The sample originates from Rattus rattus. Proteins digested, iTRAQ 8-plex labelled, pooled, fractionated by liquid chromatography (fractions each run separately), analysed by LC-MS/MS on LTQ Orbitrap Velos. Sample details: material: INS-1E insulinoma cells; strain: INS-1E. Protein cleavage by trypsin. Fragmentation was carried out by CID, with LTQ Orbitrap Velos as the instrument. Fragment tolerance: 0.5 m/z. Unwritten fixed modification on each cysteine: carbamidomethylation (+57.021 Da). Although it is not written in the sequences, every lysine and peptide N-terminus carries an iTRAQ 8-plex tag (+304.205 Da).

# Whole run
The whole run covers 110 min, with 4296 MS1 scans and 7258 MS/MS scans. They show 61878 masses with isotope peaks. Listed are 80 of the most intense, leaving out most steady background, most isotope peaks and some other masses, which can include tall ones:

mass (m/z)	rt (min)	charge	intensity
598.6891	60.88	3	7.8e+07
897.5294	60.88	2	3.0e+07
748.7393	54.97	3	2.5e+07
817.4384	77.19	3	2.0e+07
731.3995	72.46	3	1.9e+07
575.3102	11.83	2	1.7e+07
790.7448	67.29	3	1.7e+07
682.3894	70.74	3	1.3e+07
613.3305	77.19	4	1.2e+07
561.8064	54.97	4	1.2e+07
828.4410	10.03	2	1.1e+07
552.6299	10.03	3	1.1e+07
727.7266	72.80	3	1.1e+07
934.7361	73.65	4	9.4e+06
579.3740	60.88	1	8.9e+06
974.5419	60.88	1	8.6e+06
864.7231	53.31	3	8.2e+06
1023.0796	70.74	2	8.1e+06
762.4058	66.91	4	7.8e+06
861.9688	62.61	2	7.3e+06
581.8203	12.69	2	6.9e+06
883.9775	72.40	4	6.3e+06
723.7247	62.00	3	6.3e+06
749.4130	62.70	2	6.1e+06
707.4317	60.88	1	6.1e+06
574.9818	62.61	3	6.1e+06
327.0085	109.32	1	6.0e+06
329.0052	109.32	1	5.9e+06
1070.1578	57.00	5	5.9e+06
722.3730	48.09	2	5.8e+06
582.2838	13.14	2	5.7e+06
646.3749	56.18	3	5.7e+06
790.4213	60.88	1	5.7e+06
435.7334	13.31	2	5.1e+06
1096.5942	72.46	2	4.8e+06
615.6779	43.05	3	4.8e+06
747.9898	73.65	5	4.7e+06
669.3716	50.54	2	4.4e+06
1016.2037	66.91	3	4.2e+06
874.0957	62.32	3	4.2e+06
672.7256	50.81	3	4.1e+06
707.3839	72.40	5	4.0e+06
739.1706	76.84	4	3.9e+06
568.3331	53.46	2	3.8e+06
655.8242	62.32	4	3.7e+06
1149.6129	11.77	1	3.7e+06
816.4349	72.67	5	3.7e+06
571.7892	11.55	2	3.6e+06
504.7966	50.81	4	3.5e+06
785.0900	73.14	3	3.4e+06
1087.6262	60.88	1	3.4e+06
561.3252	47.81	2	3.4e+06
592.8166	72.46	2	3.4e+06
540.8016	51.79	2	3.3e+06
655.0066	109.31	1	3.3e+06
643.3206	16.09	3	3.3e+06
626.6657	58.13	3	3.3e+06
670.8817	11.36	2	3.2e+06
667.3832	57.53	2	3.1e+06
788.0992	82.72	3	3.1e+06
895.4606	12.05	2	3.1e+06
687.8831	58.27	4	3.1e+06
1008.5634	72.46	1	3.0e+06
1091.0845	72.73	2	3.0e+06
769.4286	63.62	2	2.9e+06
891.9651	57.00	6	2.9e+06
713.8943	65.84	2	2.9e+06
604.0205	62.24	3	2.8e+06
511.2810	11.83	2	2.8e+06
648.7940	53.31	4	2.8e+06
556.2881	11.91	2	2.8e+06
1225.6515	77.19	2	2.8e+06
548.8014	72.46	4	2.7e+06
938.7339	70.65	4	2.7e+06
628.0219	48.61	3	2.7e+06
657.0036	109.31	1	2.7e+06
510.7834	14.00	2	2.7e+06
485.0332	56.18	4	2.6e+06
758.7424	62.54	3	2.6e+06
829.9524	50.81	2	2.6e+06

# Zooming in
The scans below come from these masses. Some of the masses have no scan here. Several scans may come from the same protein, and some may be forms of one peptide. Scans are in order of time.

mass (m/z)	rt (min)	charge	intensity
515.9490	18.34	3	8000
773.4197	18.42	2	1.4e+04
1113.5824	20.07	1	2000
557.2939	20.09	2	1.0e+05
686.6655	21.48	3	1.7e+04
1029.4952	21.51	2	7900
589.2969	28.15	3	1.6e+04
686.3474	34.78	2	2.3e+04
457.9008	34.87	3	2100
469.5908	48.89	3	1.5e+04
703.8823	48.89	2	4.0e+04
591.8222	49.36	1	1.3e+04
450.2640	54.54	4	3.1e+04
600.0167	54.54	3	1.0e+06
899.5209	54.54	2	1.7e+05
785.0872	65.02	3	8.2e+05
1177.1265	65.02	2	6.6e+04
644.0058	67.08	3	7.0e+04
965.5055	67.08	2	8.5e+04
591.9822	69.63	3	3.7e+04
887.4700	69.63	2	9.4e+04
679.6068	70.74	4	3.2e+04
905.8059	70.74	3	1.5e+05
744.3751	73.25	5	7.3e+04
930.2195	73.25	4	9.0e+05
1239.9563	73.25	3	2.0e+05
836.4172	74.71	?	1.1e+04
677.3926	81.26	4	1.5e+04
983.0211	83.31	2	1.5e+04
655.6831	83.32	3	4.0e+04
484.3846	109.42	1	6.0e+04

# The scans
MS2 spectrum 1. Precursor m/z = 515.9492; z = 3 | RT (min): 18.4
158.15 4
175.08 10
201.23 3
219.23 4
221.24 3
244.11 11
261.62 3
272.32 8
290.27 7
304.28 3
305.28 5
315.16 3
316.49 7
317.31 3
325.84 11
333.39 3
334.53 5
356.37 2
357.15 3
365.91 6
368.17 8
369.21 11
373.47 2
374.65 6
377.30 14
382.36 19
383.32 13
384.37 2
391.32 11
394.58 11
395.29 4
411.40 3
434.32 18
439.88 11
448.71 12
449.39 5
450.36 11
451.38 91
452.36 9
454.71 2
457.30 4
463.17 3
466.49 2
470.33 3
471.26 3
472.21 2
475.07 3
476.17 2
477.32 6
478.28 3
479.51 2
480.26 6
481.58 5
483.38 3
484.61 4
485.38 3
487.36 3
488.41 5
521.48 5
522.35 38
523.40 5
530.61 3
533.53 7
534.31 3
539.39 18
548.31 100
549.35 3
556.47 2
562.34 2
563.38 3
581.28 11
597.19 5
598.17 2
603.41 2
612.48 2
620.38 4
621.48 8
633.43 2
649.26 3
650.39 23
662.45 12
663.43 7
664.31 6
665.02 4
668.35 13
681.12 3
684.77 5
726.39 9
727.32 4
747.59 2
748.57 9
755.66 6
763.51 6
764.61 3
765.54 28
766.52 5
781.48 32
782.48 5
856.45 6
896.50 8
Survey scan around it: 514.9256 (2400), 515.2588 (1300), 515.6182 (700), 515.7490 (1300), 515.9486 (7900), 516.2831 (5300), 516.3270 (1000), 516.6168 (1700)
Assigned peaks: 548.31: b7^2; 451.38: y1; 522.35: y2; 781.48: b4; 765.54: y4; 650.39: y3 or b3-18; 382.36: b4-18^2; 434.32: b1; 539.39: b7-18^2; 668.35: b3; 448.71: b5^2; 439.88: y5^2 or b5-18^2; 391.32: b4^2; 581.28: b2; 452.36: y1 iso1; 896.50: b5; 782.48: b4 iso1; 766.52: y4 iso1; 523.40: y2 iso1
Assignment: EM[Oxidation]SIDQAK
Match confidence: 99%
Not ruled out: nothing close
From: Solute carrier family 12 member 2 (Slc12a2, E9PTX9, Rattus norvegicus)

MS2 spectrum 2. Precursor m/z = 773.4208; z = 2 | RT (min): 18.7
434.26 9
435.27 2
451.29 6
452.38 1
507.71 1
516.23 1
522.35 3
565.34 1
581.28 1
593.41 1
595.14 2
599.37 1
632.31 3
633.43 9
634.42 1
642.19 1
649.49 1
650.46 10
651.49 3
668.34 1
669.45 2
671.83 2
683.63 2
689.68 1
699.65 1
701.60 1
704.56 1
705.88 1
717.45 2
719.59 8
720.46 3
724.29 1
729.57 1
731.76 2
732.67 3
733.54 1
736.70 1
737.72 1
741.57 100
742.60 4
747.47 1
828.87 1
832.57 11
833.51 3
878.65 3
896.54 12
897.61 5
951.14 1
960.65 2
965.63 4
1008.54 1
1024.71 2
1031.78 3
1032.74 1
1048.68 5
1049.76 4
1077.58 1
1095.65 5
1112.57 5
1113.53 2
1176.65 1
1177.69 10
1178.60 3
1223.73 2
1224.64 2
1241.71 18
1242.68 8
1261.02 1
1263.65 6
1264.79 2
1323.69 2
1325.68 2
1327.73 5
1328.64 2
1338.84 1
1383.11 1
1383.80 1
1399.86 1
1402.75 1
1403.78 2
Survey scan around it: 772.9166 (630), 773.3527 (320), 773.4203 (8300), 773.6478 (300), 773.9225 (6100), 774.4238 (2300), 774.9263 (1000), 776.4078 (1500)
The same neutral mass as scan 1, in a different charge state and at about the same time. Recurring here: scan 1's b1, b5, y1 and y2.
Assigned peaks: 896.54: b5; 650.46: y3; 434.26: b1; 633.43: y3-17; 451.29: y1; 1112.57: y7; 897.61: b5 iso1; 965.63: y6; 632.31: y3-18; 522.35: y2; 651.49: y3 iso1; 1113.53: y7 iso1; 1024.71: b6; 435.27: b1 iso1; 634.42: y3-17 iso1; 452.38: y1 iso1
Assignment: EM[Oxidation]SIDQAK
Match confidence: 99%
Not ruled out: nothing close
From: Solute carrier family 12 member 2 (Slc12a2, E9PTX9, Rattus norvegicus)

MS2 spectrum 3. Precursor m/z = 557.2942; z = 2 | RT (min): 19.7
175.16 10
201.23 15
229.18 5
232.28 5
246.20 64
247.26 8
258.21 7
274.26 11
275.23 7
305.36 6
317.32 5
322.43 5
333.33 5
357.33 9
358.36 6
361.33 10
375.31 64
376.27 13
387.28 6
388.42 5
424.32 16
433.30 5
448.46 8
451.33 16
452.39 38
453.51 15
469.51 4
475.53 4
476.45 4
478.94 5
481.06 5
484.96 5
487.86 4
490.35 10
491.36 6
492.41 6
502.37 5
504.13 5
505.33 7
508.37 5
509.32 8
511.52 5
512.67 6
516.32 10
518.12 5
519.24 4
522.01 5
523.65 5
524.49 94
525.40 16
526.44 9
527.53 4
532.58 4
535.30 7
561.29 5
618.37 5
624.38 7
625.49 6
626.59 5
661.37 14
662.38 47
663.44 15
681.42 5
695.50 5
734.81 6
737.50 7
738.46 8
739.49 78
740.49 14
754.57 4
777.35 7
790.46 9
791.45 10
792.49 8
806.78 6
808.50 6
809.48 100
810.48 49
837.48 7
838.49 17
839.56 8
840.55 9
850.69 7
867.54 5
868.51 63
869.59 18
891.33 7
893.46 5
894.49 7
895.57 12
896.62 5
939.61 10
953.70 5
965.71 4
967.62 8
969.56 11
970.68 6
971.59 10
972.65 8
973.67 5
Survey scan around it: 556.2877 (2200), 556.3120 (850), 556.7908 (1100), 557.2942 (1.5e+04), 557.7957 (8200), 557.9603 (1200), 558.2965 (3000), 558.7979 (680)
Assigned peaks: 739.49: b4; 246.20: y2; 375.31: y3; 868.51: b5; 662.38: y6; 452.39: b1; 869.59: b5 iso1; 424.32: a1; 663.44: y6 iso1; 453.51: b1 iso1; 740.49: b4 iso1; 376.27: y3 iso1; 490.35: y4; 939.61: b6; 175.16: y1; 840.55: a5; 357.33: y3-18; 624.38: b3; 229.18: y2-17; 561.29: y5
Assignment: FTADEAR
Match confidence: 95%
Not ruled out: nothing close
From: Pre-mRNA-processing-splicing factor 8 (Prpf8, G3V6H2, Rattus norvegicus)

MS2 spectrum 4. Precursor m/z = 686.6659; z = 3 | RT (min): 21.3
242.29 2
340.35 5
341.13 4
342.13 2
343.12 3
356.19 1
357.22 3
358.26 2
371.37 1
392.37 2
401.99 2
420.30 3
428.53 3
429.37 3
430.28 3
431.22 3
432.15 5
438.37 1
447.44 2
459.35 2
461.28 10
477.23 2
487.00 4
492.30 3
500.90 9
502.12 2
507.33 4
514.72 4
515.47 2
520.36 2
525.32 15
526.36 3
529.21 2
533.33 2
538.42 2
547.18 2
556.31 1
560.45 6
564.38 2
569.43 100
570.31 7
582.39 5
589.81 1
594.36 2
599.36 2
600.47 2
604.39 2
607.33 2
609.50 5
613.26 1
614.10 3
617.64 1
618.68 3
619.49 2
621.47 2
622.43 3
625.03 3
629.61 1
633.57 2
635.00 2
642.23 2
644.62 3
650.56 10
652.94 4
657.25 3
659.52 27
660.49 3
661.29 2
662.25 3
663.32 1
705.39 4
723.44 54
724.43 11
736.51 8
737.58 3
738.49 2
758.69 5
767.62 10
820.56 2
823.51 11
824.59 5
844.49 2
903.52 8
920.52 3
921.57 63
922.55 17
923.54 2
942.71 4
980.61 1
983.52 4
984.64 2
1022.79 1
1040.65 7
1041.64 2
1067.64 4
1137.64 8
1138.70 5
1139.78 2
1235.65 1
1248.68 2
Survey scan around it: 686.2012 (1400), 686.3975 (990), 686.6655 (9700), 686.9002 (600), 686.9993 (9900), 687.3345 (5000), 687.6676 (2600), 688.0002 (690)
Assigned peaks: 569.43: y12^2; 921.57: b6; 723.44: b4; 659.52: y14-18^2; 922.55: b6 iso1; 525.32: y5; 724.43: b4 iso1; 823.51: y9; 461.28: b6^2; 767.62: b13^2 or y16-18^2; 736.51: y8; 903.52: b6-18; 1137.64: y12; 1040.65: y11; 824.59: y9 iso1; 582.39: y6; 1138.70: y12 iso1; 705.39: b4-18; 507.33: b2; 983.52: y10; 526.36: y5 iso1; 737.58: y8 iso1; 492.30: y10^2; 594.36: b3; 1041.64: y11 iso1; 564.38: y6-18; 820.56: b5; 984.64: y10 iso1; 1235.65: b9
Assignment: SDSEPTPGCSGPGPGPVR
Match confidence: 99%
Not ruled out: nothing close
From: tRNA-splicing endonuclease subunit SEN15 (Tsen15, A6ICT4, Rattus norvegicus)

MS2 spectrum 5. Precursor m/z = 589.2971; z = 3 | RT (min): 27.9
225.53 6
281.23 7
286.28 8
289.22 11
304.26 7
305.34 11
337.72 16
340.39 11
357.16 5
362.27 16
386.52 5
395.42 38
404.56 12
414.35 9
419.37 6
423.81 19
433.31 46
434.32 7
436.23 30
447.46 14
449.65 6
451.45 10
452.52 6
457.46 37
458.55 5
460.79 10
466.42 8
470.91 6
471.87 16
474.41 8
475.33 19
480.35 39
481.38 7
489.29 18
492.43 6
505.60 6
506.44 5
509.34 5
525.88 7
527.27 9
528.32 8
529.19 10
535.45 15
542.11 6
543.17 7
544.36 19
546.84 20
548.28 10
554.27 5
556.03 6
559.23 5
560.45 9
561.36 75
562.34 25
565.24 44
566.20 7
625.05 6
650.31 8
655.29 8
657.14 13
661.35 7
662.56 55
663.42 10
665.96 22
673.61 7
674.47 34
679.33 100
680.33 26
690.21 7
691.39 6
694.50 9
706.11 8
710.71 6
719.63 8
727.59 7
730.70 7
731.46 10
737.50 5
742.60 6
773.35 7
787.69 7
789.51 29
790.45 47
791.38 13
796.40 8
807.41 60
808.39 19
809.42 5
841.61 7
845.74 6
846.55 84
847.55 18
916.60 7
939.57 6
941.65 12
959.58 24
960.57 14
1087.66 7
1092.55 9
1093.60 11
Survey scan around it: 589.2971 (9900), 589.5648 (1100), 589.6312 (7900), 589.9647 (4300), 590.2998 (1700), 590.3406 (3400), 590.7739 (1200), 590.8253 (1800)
Assigned peaks: 679.33: y5; 846.55: b5; 561.36: b2; 807.41: y6; 433.31: b1; 565.24: y4; 480.35: b6^2; 395.42: b4^2 or y6-18^2; 674.47: b3; 436.23: y3; 789.51: b4; 680.33: y5 iso1; 562.34: b2 iso1; 959.58: b6; 665.96: b9^2; 546.84: y9^2; 808.39: y6 iso1; 544.36: b7^2 or b2-17; 847.55: b5 iso1; 489.29: y8^2; 535.45: b7-18^2; 960.57: b6 iso1; 289.22: y2; 340.39: y5^2; 548.28: y4-17; 460.79: y7^2; 1092.55: y9; 796.40: b11^2; 1087.66: b7; 566.20: y4 iso1; 434.32: b1 iso1; 661.35: y5-18
Assignment: QQIDGLQNEM[Oxidation]NR
Match confidence: 99%
Not ruled out: nothing close
From: A-kinase anchoring protein 9 (Akap9, A0A0G2K548, Rattus norvegicus)

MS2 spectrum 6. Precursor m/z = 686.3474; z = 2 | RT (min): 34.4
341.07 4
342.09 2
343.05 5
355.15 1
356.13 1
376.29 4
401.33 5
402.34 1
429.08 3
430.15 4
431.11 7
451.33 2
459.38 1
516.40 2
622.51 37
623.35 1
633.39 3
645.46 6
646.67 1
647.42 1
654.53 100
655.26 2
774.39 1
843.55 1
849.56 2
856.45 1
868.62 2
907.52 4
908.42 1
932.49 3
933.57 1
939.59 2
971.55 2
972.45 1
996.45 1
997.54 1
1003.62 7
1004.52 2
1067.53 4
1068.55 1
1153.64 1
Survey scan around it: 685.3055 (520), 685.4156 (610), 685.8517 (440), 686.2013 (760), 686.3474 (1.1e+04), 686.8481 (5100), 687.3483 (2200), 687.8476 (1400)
Assigned peaks: 645.46: y5; 401.33: y3; 376.29: b1; 1067.53: b7-17; 971.55: b6; 516.40: y4; 1068.55: b7-17 iso1; 856.45: b5; 402.34: y3 iso1; 972.45: b6 iso1
Assignment: AM[Oxidation]GM[Oxidation]EDILR
Match confidence: 90%
Not ruled out: nothing close
From: LisH domain-containing protein ARMC9 (Armc9, A1A5P5, Rattus norvegicus)

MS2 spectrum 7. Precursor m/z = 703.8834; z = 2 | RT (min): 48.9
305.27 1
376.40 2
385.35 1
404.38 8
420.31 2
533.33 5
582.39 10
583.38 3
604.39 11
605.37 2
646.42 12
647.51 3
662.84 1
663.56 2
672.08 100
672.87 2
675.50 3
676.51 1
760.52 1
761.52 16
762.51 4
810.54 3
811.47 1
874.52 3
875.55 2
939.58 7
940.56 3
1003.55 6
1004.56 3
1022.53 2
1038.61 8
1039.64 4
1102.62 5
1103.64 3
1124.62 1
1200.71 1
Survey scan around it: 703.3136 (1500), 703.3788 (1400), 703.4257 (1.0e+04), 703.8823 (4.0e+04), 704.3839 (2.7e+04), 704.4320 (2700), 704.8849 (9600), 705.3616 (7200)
Assigned peaks: 761.52: b4 or y6; 646.42: y5 or b3; 404.38: b1; 1003.55: y8; 533.33: b2; 1102.62: b7-17; 874.52: y7; 1103.64: b7-17 iso1; 875.55: b5; 1022.53: b6; 385.35: y3
Assignment: VELDNM[Oxidation]PLR
Match confidence: 99%
Not ruled out: nothing close
From: Non-POU domain-containing octamer-binding protein (Nono, Q5FVM4, Rattus norvegicus)

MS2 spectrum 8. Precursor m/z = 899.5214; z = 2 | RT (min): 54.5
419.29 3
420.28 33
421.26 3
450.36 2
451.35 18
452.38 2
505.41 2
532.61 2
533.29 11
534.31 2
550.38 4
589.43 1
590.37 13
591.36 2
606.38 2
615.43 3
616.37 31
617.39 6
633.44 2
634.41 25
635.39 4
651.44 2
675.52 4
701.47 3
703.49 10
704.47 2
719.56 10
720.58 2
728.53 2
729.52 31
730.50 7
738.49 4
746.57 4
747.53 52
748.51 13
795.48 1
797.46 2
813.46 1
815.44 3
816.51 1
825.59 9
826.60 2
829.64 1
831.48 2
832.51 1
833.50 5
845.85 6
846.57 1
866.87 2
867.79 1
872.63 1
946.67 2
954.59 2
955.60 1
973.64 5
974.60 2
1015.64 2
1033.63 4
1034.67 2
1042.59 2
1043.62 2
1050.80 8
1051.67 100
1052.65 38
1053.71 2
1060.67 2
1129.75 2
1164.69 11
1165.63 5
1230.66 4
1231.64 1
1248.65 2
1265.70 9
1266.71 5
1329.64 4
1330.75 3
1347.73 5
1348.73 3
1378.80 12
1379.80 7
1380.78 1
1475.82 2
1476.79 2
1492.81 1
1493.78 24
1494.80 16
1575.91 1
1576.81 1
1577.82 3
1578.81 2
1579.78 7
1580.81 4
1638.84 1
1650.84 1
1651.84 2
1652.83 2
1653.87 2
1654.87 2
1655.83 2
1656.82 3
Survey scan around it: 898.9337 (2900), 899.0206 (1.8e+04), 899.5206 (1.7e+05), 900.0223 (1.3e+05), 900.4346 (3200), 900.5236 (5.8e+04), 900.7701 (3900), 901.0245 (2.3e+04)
Assigned peaks: 1051.67: y7; 747.53: b4; 1052.65: y7 iso1; 420.28: b1; 616.37: b3-18; 729.52: b4-18; 634.41: b3; 451.35: y1; 748.51: b4 iso1; 1378.80: y10; 1164.69: y8; 533.29: b2; 719.56: a4; 1265.70: y9; 825.59: y5; 1379.80: y10 iso1; 1347.73: b10; 1165.63: y8 iso1; 1266.71: y9 iso1; 973.64: b6; 635.39: b3 iso1; 550.38: y2; 1033.63: y7-18; 1230.66: b9-18; 738.49: y4; 421.26: b1 iso1; 1348.73: b10 iso1; 505.41: a2; 1042.59: b7-18; 651.44: y3; 534.31: b2 iso1; 1129.75: b8-18; 974.60: b6 iso1; 1043.62: b7-18 iso1; 1060.67: b7; 452.38: y1 iso1; 1231.64: b9-18 iso1
Assignment: DLTIPESSTVK
Match confidence: 99%
Not ruled out: nothing close
From: Cytokine-like nuclear factor N-PAC (Glyr1, Q5RKH0, Rattus norvegicus)

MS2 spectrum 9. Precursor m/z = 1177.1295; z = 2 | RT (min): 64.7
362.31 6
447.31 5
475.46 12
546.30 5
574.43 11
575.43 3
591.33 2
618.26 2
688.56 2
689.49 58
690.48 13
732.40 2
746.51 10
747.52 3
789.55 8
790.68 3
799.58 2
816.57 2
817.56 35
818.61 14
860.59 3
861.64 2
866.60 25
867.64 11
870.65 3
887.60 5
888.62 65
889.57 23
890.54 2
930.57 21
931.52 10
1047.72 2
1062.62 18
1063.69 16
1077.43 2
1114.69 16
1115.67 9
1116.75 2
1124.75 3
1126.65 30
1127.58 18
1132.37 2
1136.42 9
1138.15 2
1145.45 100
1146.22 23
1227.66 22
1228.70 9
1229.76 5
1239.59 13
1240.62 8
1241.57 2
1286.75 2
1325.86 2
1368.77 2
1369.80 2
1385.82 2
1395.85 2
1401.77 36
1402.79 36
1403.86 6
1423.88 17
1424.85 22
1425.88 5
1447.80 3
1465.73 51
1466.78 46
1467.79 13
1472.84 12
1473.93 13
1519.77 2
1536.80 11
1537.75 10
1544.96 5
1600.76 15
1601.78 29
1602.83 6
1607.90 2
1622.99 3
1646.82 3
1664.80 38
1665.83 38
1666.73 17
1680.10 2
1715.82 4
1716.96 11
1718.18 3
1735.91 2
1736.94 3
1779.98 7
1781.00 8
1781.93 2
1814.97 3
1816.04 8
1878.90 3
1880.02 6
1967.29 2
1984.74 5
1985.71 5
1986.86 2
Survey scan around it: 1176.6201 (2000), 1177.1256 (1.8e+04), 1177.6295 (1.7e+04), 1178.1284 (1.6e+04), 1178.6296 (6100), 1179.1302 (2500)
Assigned peaks: 888.62: b7; 689.49: b4; 1465.73: y15; 1466.78: y15 iso1; 1664.80: y18; 1665.83: y18 iso1; 817.56: b6; 1126.65: y12; 889.57: b7 iso1; 1227.66: b10; 930.57: y10; 1127.58: y12 iso1; 1423.88: b12; 1114.69: b9; 818.61: b6 iso1; 1239.59: y13; 690.48: b4 iso1; 475.46: b2; 1536.80: y16; 574.43: b3; 1537.75: y16 iso1; 931.52: y10 iso1; 746.51: b5; 1115.67: b9 iso1; 1228.70: b10 iso1; 1781.00: y19 iso1; 1816.04: b17-17; 1240.62: y13 iso1; 789.55: a6; 1779.98: y19; 362.31: b1; 447.31: a2; 860.59: a7; 870.65: b7-18; 1878.90: y20; 575.43: b3 iso1; 1814.97: b17-18; 1646.82: y18-18; 747.52: b5 iso1; 1447.80: y15-18; 1736.94: b16 iso1; 1607.90: y17; 1735.91: b16; 1519.77: y16-17; 1368.77: y14; 1369.80: y14 iso1; 732.40: y8; 799.58: b6-18
Assignment: GIVN[Deamidated]GAAPELPVPTGGPM[Oxidation]AGAR
Match confidence: 90%
Not ruled out: GIVN[Deamidated]GAAPELPVPTGGP[Oxidation]MAGAR - 10%
From: V-type proton ATPase subunit B, brain isoform (Atp6v1b2, P62815, Rattus norvegicus)

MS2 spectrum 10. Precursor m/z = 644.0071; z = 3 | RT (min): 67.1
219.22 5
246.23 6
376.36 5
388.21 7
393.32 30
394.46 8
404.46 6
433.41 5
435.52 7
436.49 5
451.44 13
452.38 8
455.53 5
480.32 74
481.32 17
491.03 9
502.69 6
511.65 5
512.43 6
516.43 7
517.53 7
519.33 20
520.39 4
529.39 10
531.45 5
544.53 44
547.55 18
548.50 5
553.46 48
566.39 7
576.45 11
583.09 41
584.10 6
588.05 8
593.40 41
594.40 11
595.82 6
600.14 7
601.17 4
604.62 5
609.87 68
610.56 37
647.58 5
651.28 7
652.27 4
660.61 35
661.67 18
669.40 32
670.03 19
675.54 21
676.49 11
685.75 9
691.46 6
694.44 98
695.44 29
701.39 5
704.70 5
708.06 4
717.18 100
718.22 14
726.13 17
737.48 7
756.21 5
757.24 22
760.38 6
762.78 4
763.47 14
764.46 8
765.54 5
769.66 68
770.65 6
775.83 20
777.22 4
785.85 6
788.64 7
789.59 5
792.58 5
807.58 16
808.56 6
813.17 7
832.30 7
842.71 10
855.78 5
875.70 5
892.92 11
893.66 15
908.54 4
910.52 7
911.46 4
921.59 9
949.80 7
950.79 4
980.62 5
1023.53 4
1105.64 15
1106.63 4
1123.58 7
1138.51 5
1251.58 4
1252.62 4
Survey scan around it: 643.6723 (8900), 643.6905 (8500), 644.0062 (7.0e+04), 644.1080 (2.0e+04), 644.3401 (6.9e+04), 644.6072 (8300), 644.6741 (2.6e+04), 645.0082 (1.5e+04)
Assigned peaks: 717.18: b11-18^2; 694.44: y5; 480.32: y3; 609.87: b9-18^2; 769.66: b12^2; 553.46: b8-18^2; 593.40: y4; 660.61: b10-18^2; 669.40: b10^2; 393.32: y2; 695.44: y5 iso1; 726.13: b11^2; 481.32: y3 iso1; 807.58: y6; 1105.64: b8-18; 893.66: a6; 594.40: y4 iso1; 576.45: y4-17; 921.59: b6; 394.46: y2 iso1; 1123.58: b8; 808.56: y6 iso1; 691.46: b4; 792.58: b5; 1106.63: b8-18 iso1; 908.54: y7
Assignment: VTDATETTITISW[Dioxidation]R
Match confidence: 85%
Not ruled out: none of these - 15%
From: Fibronectin (Fn1, P04937, Rattus norvegicus)

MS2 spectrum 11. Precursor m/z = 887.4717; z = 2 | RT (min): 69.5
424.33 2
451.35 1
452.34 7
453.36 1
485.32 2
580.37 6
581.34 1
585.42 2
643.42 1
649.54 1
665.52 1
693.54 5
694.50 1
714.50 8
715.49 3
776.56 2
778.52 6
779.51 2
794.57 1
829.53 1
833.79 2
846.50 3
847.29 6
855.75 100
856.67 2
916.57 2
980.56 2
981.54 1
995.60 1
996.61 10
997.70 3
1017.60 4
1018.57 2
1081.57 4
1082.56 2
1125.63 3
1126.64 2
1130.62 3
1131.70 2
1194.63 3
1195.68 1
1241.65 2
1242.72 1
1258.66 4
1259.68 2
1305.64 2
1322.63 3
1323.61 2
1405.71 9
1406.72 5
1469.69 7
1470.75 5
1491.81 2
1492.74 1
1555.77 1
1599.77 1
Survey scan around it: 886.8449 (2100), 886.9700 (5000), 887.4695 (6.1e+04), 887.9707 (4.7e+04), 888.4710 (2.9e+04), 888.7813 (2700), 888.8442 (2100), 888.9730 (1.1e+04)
Assigned peaks: 996.61: b6; 452.34: b1; 1469.69: b10-17; 778.52: y6; 580.37: b2; 693.54: b3; 1470.75: b10-17 iso1; 1081.57: y9; 1322.63: y11; 997.70: b6 iso1; 1194.63: y10; 1125.63: b7; 1323.61: y11 iso1; 1305.64: y11-17; 980.56: y8; 1082.56: y9 iso1; 485.32: y4-17; 776.56: b4-18; 779.51: y6 iso1; 1126.64: b7 iso1; 794.57: b4; 453.36: b1 iso1; 1195.68: y10 iso1; 665.52: a3; 694.50: b3 iso1; 581.34: b2 iso1; 981.54: y8 iso1
Assignment: FQLTSDEM[Oxidation]TLLR
Match confidence: 99%
Not ruled out: nothing close
From: Conserved oligomeric Golgi complex subunit 6 (Cog6, Q68FP9, Rattus norvegicus)

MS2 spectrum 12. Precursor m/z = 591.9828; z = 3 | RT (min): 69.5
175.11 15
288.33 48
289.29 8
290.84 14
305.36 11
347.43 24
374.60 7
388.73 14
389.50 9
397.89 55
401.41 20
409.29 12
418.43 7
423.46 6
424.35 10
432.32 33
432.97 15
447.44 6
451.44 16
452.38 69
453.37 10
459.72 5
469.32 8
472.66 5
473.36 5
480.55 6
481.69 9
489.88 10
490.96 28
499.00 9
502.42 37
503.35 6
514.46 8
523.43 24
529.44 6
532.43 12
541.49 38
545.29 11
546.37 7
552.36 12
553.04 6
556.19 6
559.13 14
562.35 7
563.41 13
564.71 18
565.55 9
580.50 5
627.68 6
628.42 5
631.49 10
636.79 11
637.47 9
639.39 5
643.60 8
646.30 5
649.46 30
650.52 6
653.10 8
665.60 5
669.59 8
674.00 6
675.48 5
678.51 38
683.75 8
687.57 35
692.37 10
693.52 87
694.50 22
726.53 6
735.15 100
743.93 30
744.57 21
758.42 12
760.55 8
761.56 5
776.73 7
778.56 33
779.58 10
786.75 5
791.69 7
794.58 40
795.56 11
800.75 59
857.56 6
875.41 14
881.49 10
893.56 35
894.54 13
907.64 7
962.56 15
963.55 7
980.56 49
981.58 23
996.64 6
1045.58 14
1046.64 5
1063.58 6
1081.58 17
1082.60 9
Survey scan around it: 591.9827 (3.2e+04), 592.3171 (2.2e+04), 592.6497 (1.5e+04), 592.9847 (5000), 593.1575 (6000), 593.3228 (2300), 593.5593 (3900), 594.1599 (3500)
The same neutral mass as scan 11, in a different charge state and at about the same time. Shared peaks include that scan's b1, b2, b3, b4, b6, y6, y8 and y9.
Assigned peaks: 735.15: b10-18^2; 693.52: b3; 452.38: b1; 800.75: b11^2; 980.56: y8; 288.33: y2; 794.58: b4; 678.51: b9-18^2; 541.49: y9^2; 502.42: y4; 687.57: b9^2; 893.56: y7; 778.56: y6; 649.46: y5; 743.93: b10^2; 490.96: y8^2; 981.58: y8 iso1; 694.50: b3 iso1; 401.41: y3; 1081.58: y9; 962.56: y8-18; 175.11: y1; 563.41: b7^2 or b2-17; 894.54: y7 iso1; 552.36: a2; 795.56: b4 iso1; 489.88: b6-18^2; 424.35: a1; 779.58: y6 iso1; 881.49: b5; 453.37: b1 iso1; 631.49: y5-18; 499.00: b6^2; 1082.60: y9 iso1; 562.35: b2-18; 503.35: y4 iso1; 650.52: y5 iso1; 447.44: y7^2; 996.64: b6; 1063.58: y9-18; 675.48: b3-18; 665.60: a3; 580.50: b2
Assignment: FQLTSDEM[Oxidation]TLLR
Match confidence: 99%
Not ruled out: nothing close
From: Conserved oligomeric Golgi complex subunit 6 (Cog6, Q68FP9, Rattus norvegicus)

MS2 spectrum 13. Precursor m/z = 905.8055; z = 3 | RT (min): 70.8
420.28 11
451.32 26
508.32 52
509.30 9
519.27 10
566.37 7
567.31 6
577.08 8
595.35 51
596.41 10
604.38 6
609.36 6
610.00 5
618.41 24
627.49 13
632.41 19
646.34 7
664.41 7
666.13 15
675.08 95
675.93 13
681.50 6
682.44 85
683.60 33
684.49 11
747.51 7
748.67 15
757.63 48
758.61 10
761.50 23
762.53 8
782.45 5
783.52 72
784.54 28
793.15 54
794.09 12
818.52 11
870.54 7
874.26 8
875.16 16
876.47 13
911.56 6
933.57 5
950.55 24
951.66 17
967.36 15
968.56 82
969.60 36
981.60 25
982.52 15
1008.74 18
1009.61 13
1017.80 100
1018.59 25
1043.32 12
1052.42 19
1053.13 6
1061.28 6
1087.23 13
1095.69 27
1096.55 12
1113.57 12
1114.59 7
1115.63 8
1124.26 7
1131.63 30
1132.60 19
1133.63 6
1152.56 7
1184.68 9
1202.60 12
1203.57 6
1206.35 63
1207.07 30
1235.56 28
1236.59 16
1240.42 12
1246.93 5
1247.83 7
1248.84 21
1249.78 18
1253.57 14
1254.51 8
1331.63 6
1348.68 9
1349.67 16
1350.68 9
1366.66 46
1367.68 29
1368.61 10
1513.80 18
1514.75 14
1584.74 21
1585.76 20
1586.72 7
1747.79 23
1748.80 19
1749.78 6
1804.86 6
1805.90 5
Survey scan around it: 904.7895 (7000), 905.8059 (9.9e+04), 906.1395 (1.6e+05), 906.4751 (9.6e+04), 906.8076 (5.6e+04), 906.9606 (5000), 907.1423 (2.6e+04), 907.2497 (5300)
Assigned peaks: 1017.80: b16^2; 675.08: b10-18^2 or y10^2; 682.44: y4; 968.56: y7; 783.52: y5; 793.15: b12^2; 508.32: y2; 595.35: y3; 757.63: b11^2; 1366.66: b10; 969.60: y7 iso1; 683.60: y4 iso1; 1131.63: y8; 1367.68: b10 iso1; 784.54: y5 iso1; 1235.56: b9-18; 1095.69: b18-18^2 or b7; 451.32: y1; 981.60: b6; 950.55: y7-18; 1747.79: b13; 761.50: b4; 1584.74: b12; 1585.76: b12 iso1; 1748.80: b13 iso1; 1132.60: y8 iso1; 632.41: b3; 1008.74: b16-18^2; 1513.80: b11; 951.66: y7-18 iso1; 1349.67: y10; 982.52: b6 iso1; 1253.57: b9; 1514.75: b11 iso1; 1202.60: y9; 1113.57: y8-18; 818.52: b5; 420.28: b1; 596.41: y3 iso1; 519.27: b2; 509.30: y2 iso1; 1184.68: y9-18; 1350.68: y10 iso1; 762.53: b4 iso1; 1254.51: b9 iso1; 1152.56: b8; 1124.26: b19-18^2; 566.37: y8^2; 664.41: y4-18; 604.38: a3; 1203.57: y9 iso1; 1331.63: y10-18; 1804.86: b14; 911.56: y6; 1061.28: b17^2; 1805.90: b14 iso1; 782.45: y12^2
Assignment: DVLEGYNGTIFAYGQTSSGK
Match confidence: 99%
Not ruled out: nothing close
From: Kinesin-1 heavy chain (Kif5b, Q2PQA9, Rattus norvegicus) (or a close relative)

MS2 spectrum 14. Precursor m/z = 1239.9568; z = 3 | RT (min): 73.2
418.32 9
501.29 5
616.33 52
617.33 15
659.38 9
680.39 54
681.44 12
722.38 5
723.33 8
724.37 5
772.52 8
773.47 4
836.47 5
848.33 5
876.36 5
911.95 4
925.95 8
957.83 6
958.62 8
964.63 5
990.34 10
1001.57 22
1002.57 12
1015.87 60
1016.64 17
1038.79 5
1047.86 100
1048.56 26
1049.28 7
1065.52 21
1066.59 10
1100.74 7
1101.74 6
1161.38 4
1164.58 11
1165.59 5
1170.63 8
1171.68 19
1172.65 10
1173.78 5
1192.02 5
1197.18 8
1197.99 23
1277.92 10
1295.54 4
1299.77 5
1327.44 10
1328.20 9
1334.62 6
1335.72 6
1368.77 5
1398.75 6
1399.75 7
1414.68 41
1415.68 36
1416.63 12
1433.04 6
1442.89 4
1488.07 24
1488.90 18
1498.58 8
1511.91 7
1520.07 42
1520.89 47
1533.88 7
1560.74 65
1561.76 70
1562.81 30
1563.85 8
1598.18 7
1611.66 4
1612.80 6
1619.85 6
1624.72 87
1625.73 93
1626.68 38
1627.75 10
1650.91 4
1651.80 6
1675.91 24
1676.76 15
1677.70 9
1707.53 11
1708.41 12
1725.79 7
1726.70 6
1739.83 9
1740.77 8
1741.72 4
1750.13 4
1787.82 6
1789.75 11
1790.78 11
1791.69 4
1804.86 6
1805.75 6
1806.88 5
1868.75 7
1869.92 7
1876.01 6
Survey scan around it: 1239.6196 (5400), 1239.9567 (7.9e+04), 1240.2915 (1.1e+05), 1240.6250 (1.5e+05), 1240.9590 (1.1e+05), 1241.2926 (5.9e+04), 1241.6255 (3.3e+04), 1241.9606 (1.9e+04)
Assigned peaks: 1047.86: b13^2; 1625.73: y14 iso1; 1624.72: y14; 680.39: b3; 1520.07: y24^2; 1048.56: y9-17; 1675.91: b9-18; 1065.52: y9; 1676.76: b9-18 iso1; 681.44: b3 iso1; 1164.58: y10; 1066.59: y9 iso1; 990.34: b12^2; 1327.44: b18^2; 1277.92: b17^2; 418.32: b1; 1739.83: y15; 925.95: y16-18^2 or b11^2; 1740.77: y15 iso1; 723.33: y6; 1533.88: b22^2; 1869.92: y16 iso1; 1399.75: y12 iso1; 1868.75: y16; 1398.75: y12; 836.47: y7; 964.63: y8; 722.38: b7^2; 1165.59: y10 iso1; 1650.91: y26^2
Assignment: IM[Oxidation]DPYKASYGVEDPEYAVTQLAQTTM[Oxidation]R
Match confidence: 99%
Not ruled out: nothing close
From: Stomatin-like protein 2, mitochondrial (Stoml2, Q4FZT0, Rattus norvegicus)

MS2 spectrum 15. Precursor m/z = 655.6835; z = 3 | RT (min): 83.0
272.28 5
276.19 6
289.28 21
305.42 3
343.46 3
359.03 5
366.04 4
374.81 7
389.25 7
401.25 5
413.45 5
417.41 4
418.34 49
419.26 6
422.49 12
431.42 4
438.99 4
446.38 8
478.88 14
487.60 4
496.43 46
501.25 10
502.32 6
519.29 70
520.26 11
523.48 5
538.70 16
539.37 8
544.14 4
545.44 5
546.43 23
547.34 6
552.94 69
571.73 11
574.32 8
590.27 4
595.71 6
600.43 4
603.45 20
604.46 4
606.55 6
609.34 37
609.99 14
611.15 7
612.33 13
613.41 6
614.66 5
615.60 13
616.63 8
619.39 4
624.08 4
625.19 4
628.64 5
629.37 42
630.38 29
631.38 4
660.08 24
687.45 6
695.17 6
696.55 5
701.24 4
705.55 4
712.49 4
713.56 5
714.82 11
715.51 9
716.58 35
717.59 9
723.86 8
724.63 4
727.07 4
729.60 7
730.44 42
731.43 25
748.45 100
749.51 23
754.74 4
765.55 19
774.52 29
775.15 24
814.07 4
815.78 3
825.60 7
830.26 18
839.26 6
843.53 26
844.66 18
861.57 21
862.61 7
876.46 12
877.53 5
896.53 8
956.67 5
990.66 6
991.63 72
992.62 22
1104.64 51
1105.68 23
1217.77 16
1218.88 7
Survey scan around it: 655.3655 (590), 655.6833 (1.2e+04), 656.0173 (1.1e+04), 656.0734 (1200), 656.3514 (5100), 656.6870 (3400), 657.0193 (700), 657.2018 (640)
Assigned peaks: 748.45: y6; 991.63: b6; 519.29: y4; 552.94: b7^2; 1104.64: b7; 418.34: b1 or y3; 496.43: b6^2; 629.37: y5-18; 730.44: y6-18; 609.34: b8^2; 716.58: b4; 774.52: y13^2 or b11^2; 843.53: y7-18; 660.08: b9^2; 749.51: y6 iso1; 546.43: b2; 1105.68: b7 iso1; 992.62: b6 iso1; 861.57: y7; 289.28: y2; 603.45: b3; 765.55: b11-18^2 or y13-18^2; 830.26: b12-18^2; 844.66: y7-18 iso1; 1217.77: b8; 478.88: y8-18^2; 876.46: b5; 422.49: y7-18^2; 520.26: y4 iso1; 501.25: y4-18; 717.59: b4 iso1; 723.86: b10^2; 862.61: y7 iso1; 1218.88: b8 iso1; 374.81: y6^2; 547.34: b2 iso1; 401.25: y3-17; 877.53: b5 iso1; 545.44: y9^2; 431.42: y7^2; 604.46: b3 iso1
Assignment: LQGLCDLLTQTENR
Match confidence: 99%
Not ruled out: nothing close
From: Dystonin (Dst, A0A8I5ZQD4, Rattus norvegicus)

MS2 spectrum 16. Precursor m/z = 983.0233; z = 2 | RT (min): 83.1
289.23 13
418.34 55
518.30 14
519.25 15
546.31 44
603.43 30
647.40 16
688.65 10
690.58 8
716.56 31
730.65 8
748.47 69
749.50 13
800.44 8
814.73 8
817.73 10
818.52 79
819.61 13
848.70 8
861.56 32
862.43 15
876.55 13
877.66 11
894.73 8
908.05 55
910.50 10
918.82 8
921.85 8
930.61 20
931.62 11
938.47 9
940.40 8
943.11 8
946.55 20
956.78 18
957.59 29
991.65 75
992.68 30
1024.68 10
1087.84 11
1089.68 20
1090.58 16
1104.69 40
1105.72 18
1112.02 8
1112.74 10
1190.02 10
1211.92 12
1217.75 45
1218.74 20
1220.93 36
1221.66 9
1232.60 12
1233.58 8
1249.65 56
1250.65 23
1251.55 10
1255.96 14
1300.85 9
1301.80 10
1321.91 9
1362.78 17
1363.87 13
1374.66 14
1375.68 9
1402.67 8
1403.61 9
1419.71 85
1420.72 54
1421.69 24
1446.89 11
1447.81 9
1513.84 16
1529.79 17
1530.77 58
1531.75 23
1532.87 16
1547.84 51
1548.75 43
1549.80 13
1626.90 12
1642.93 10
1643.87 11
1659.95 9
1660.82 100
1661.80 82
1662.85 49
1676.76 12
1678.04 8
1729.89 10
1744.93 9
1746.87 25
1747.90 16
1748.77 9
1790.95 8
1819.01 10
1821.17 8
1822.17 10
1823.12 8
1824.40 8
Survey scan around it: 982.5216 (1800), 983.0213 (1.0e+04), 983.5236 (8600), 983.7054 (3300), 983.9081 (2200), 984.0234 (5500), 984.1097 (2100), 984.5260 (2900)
The same neutral mass as scan 15, in a different charge state and at about the same time. Recurring here: scan 15's b5, b6, b7, b8, y2, y4, y6 and y7.
Assigned peaks: 1419.71: y12; 991.65: b6; 748.47: y6; 1249.65: y10; 418.34: b1 or y3; 1420.72: y12 iso1; 1547.84: y13; 1217.75: b8; 546.31: b2; 1548.75: y13 iso1; 1104.69: b7; 861.56: y7; 716.56: b4; 992.68: b6 iso1; 603.43: b3; 957.59: y8-17; 1250.65: y10 iso1; 1089.68: y9; 1218.74: b8 iso1; 1105.72: b7 iso1; 1362.78: y11; 647.40: y5; 1090.58: y9 iso1; 862.43: y7 iso1; 519.25: y4; 876.55: b5; 289.23: y2; 749.50: y6 iso1; 1363.87: y11 iso1; 1232.60: y10-17; 1446.89: b10; 1301.80: b9-17; 1659.95: b12-17; 1447.81: b10 iso1; 1300.85: b9-18; 1790.95: b13; 1233.58: y10-17 iso1
Assignment: LQGLCDLLTQTENR
Match confidence: 99%
Not ruled out: nothing close
From: Dystonin (Dst, A0A8I5ZQD4, Rattus norvegicus)

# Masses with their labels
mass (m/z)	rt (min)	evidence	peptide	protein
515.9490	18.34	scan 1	EM[Oxidation]SIDQAK	Slc12a2
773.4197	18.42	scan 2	EM[Oxidation]SIDQAK	Slc12a2
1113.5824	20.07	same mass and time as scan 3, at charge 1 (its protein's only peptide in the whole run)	FTADEAR	Prpf8 (rests on one peptide)
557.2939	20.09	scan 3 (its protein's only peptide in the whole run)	FTADEAR	Prpf8 (rests on one peptide)
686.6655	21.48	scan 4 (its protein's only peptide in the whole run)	SDSEPTPGCSGPGPGPVR	Tsen15 (rests on one peptide)
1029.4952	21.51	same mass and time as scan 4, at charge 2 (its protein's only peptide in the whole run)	SDSEPTPGCSGPGPGPVR	Tsen15 (rests on one peptide)
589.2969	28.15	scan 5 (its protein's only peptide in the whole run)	QQIDGLQNEM[Oxidation]NR	Akap9 (rests on one peptide)
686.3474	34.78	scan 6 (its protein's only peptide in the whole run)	AM[Oxidation]GM[Oxidation]EDILR	Armc9 (rests on one peptide)
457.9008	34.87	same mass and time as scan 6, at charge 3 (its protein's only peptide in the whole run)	AM[Oxidation]GM[Oxidation]EDILR	Armc9 (rests on one peptide)
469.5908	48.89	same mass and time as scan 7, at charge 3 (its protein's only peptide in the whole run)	VELDNM[Oxidation]PLR	Nono (rests on one peptide)
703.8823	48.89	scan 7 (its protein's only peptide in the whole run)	VELDNM[Oxidation]PLR	Nono (rests on one peptide)
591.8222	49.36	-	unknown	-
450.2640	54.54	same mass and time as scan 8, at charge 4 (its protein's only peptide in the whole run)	DLTIPESSTVK	Glyr1 (rests on one peptide)
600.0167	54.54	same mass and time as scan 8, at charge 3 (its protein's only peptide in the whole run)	DLTIPESSTVK	Glyr1 (rests on one peptide)
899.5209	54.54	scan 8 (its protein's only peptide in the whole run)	DLTIPESSTVK	Glyr1 (rests on one peptide)
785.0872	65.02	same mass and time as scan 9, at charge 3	GIVN[Deamidated]GAAPELPVPTGGPM[Oxidation]AGAR (site uncertain)	Atp6v1b2
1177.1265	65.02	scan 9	GIVN[Deamidated]GAAPELPVPTGGPM[Oxidation]AGAR (site uncertain)	Atp6v1b2
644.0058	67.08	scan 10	VTDATETTITISW[Dioxidation]R	Fn1
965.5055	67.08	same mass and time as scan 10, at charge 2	VTDATETTITISW[Dioxidation]R	Fn1
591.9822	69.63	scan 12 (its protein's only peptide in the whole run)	FQLTSDEM[Oxidation]TLLR	Cog6 (rests on one peptide)
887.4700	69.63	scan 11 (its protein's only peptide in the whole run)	FQLTSDEM[Oxidation]TLLR	Cog6 (rests on one peptide)
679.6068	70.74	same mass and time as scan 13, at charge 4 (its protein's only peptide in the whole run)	DVLEGYNGTIFAYGQTSSGK	Kif5b (or a close relative) (rests on one peptide)
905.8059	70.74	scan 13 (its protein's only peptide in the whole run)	DVLEGYNGTIFAYGQTSSGK	Kif5b (or a close relative) (rests on one peptide)
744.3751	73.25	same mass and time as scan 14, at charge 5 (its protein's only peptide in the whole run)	IM[Oxidation]DPYKASYGVEDPEYAVTQLAQTTM[Oxidation]R	Stoml2 (rests on one peptide)
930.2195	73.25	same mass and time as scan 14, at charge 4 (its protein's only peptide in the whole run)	IM[Oxidation]DPYKASYGVEDPEYAVTQLAQTTM[Oxidation]R	Stoml2 (rests on one peptide)
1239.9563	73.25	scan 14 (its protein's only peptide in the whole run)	IM[Oxidation]DPYKASYGVEDPEYAVTQLAQTTM[Oxidation]R	Stoml2 (rests on one peptide)
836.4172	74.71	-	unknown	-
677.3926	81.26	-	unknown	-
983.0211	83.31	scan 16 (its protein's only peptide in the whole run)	LQGLCDLLTQTENR	Dst (rests on one peptide)
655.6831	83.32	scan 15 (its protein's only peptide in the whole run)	LQGLCDLLTQTENR	Dst (rests on one peptide)
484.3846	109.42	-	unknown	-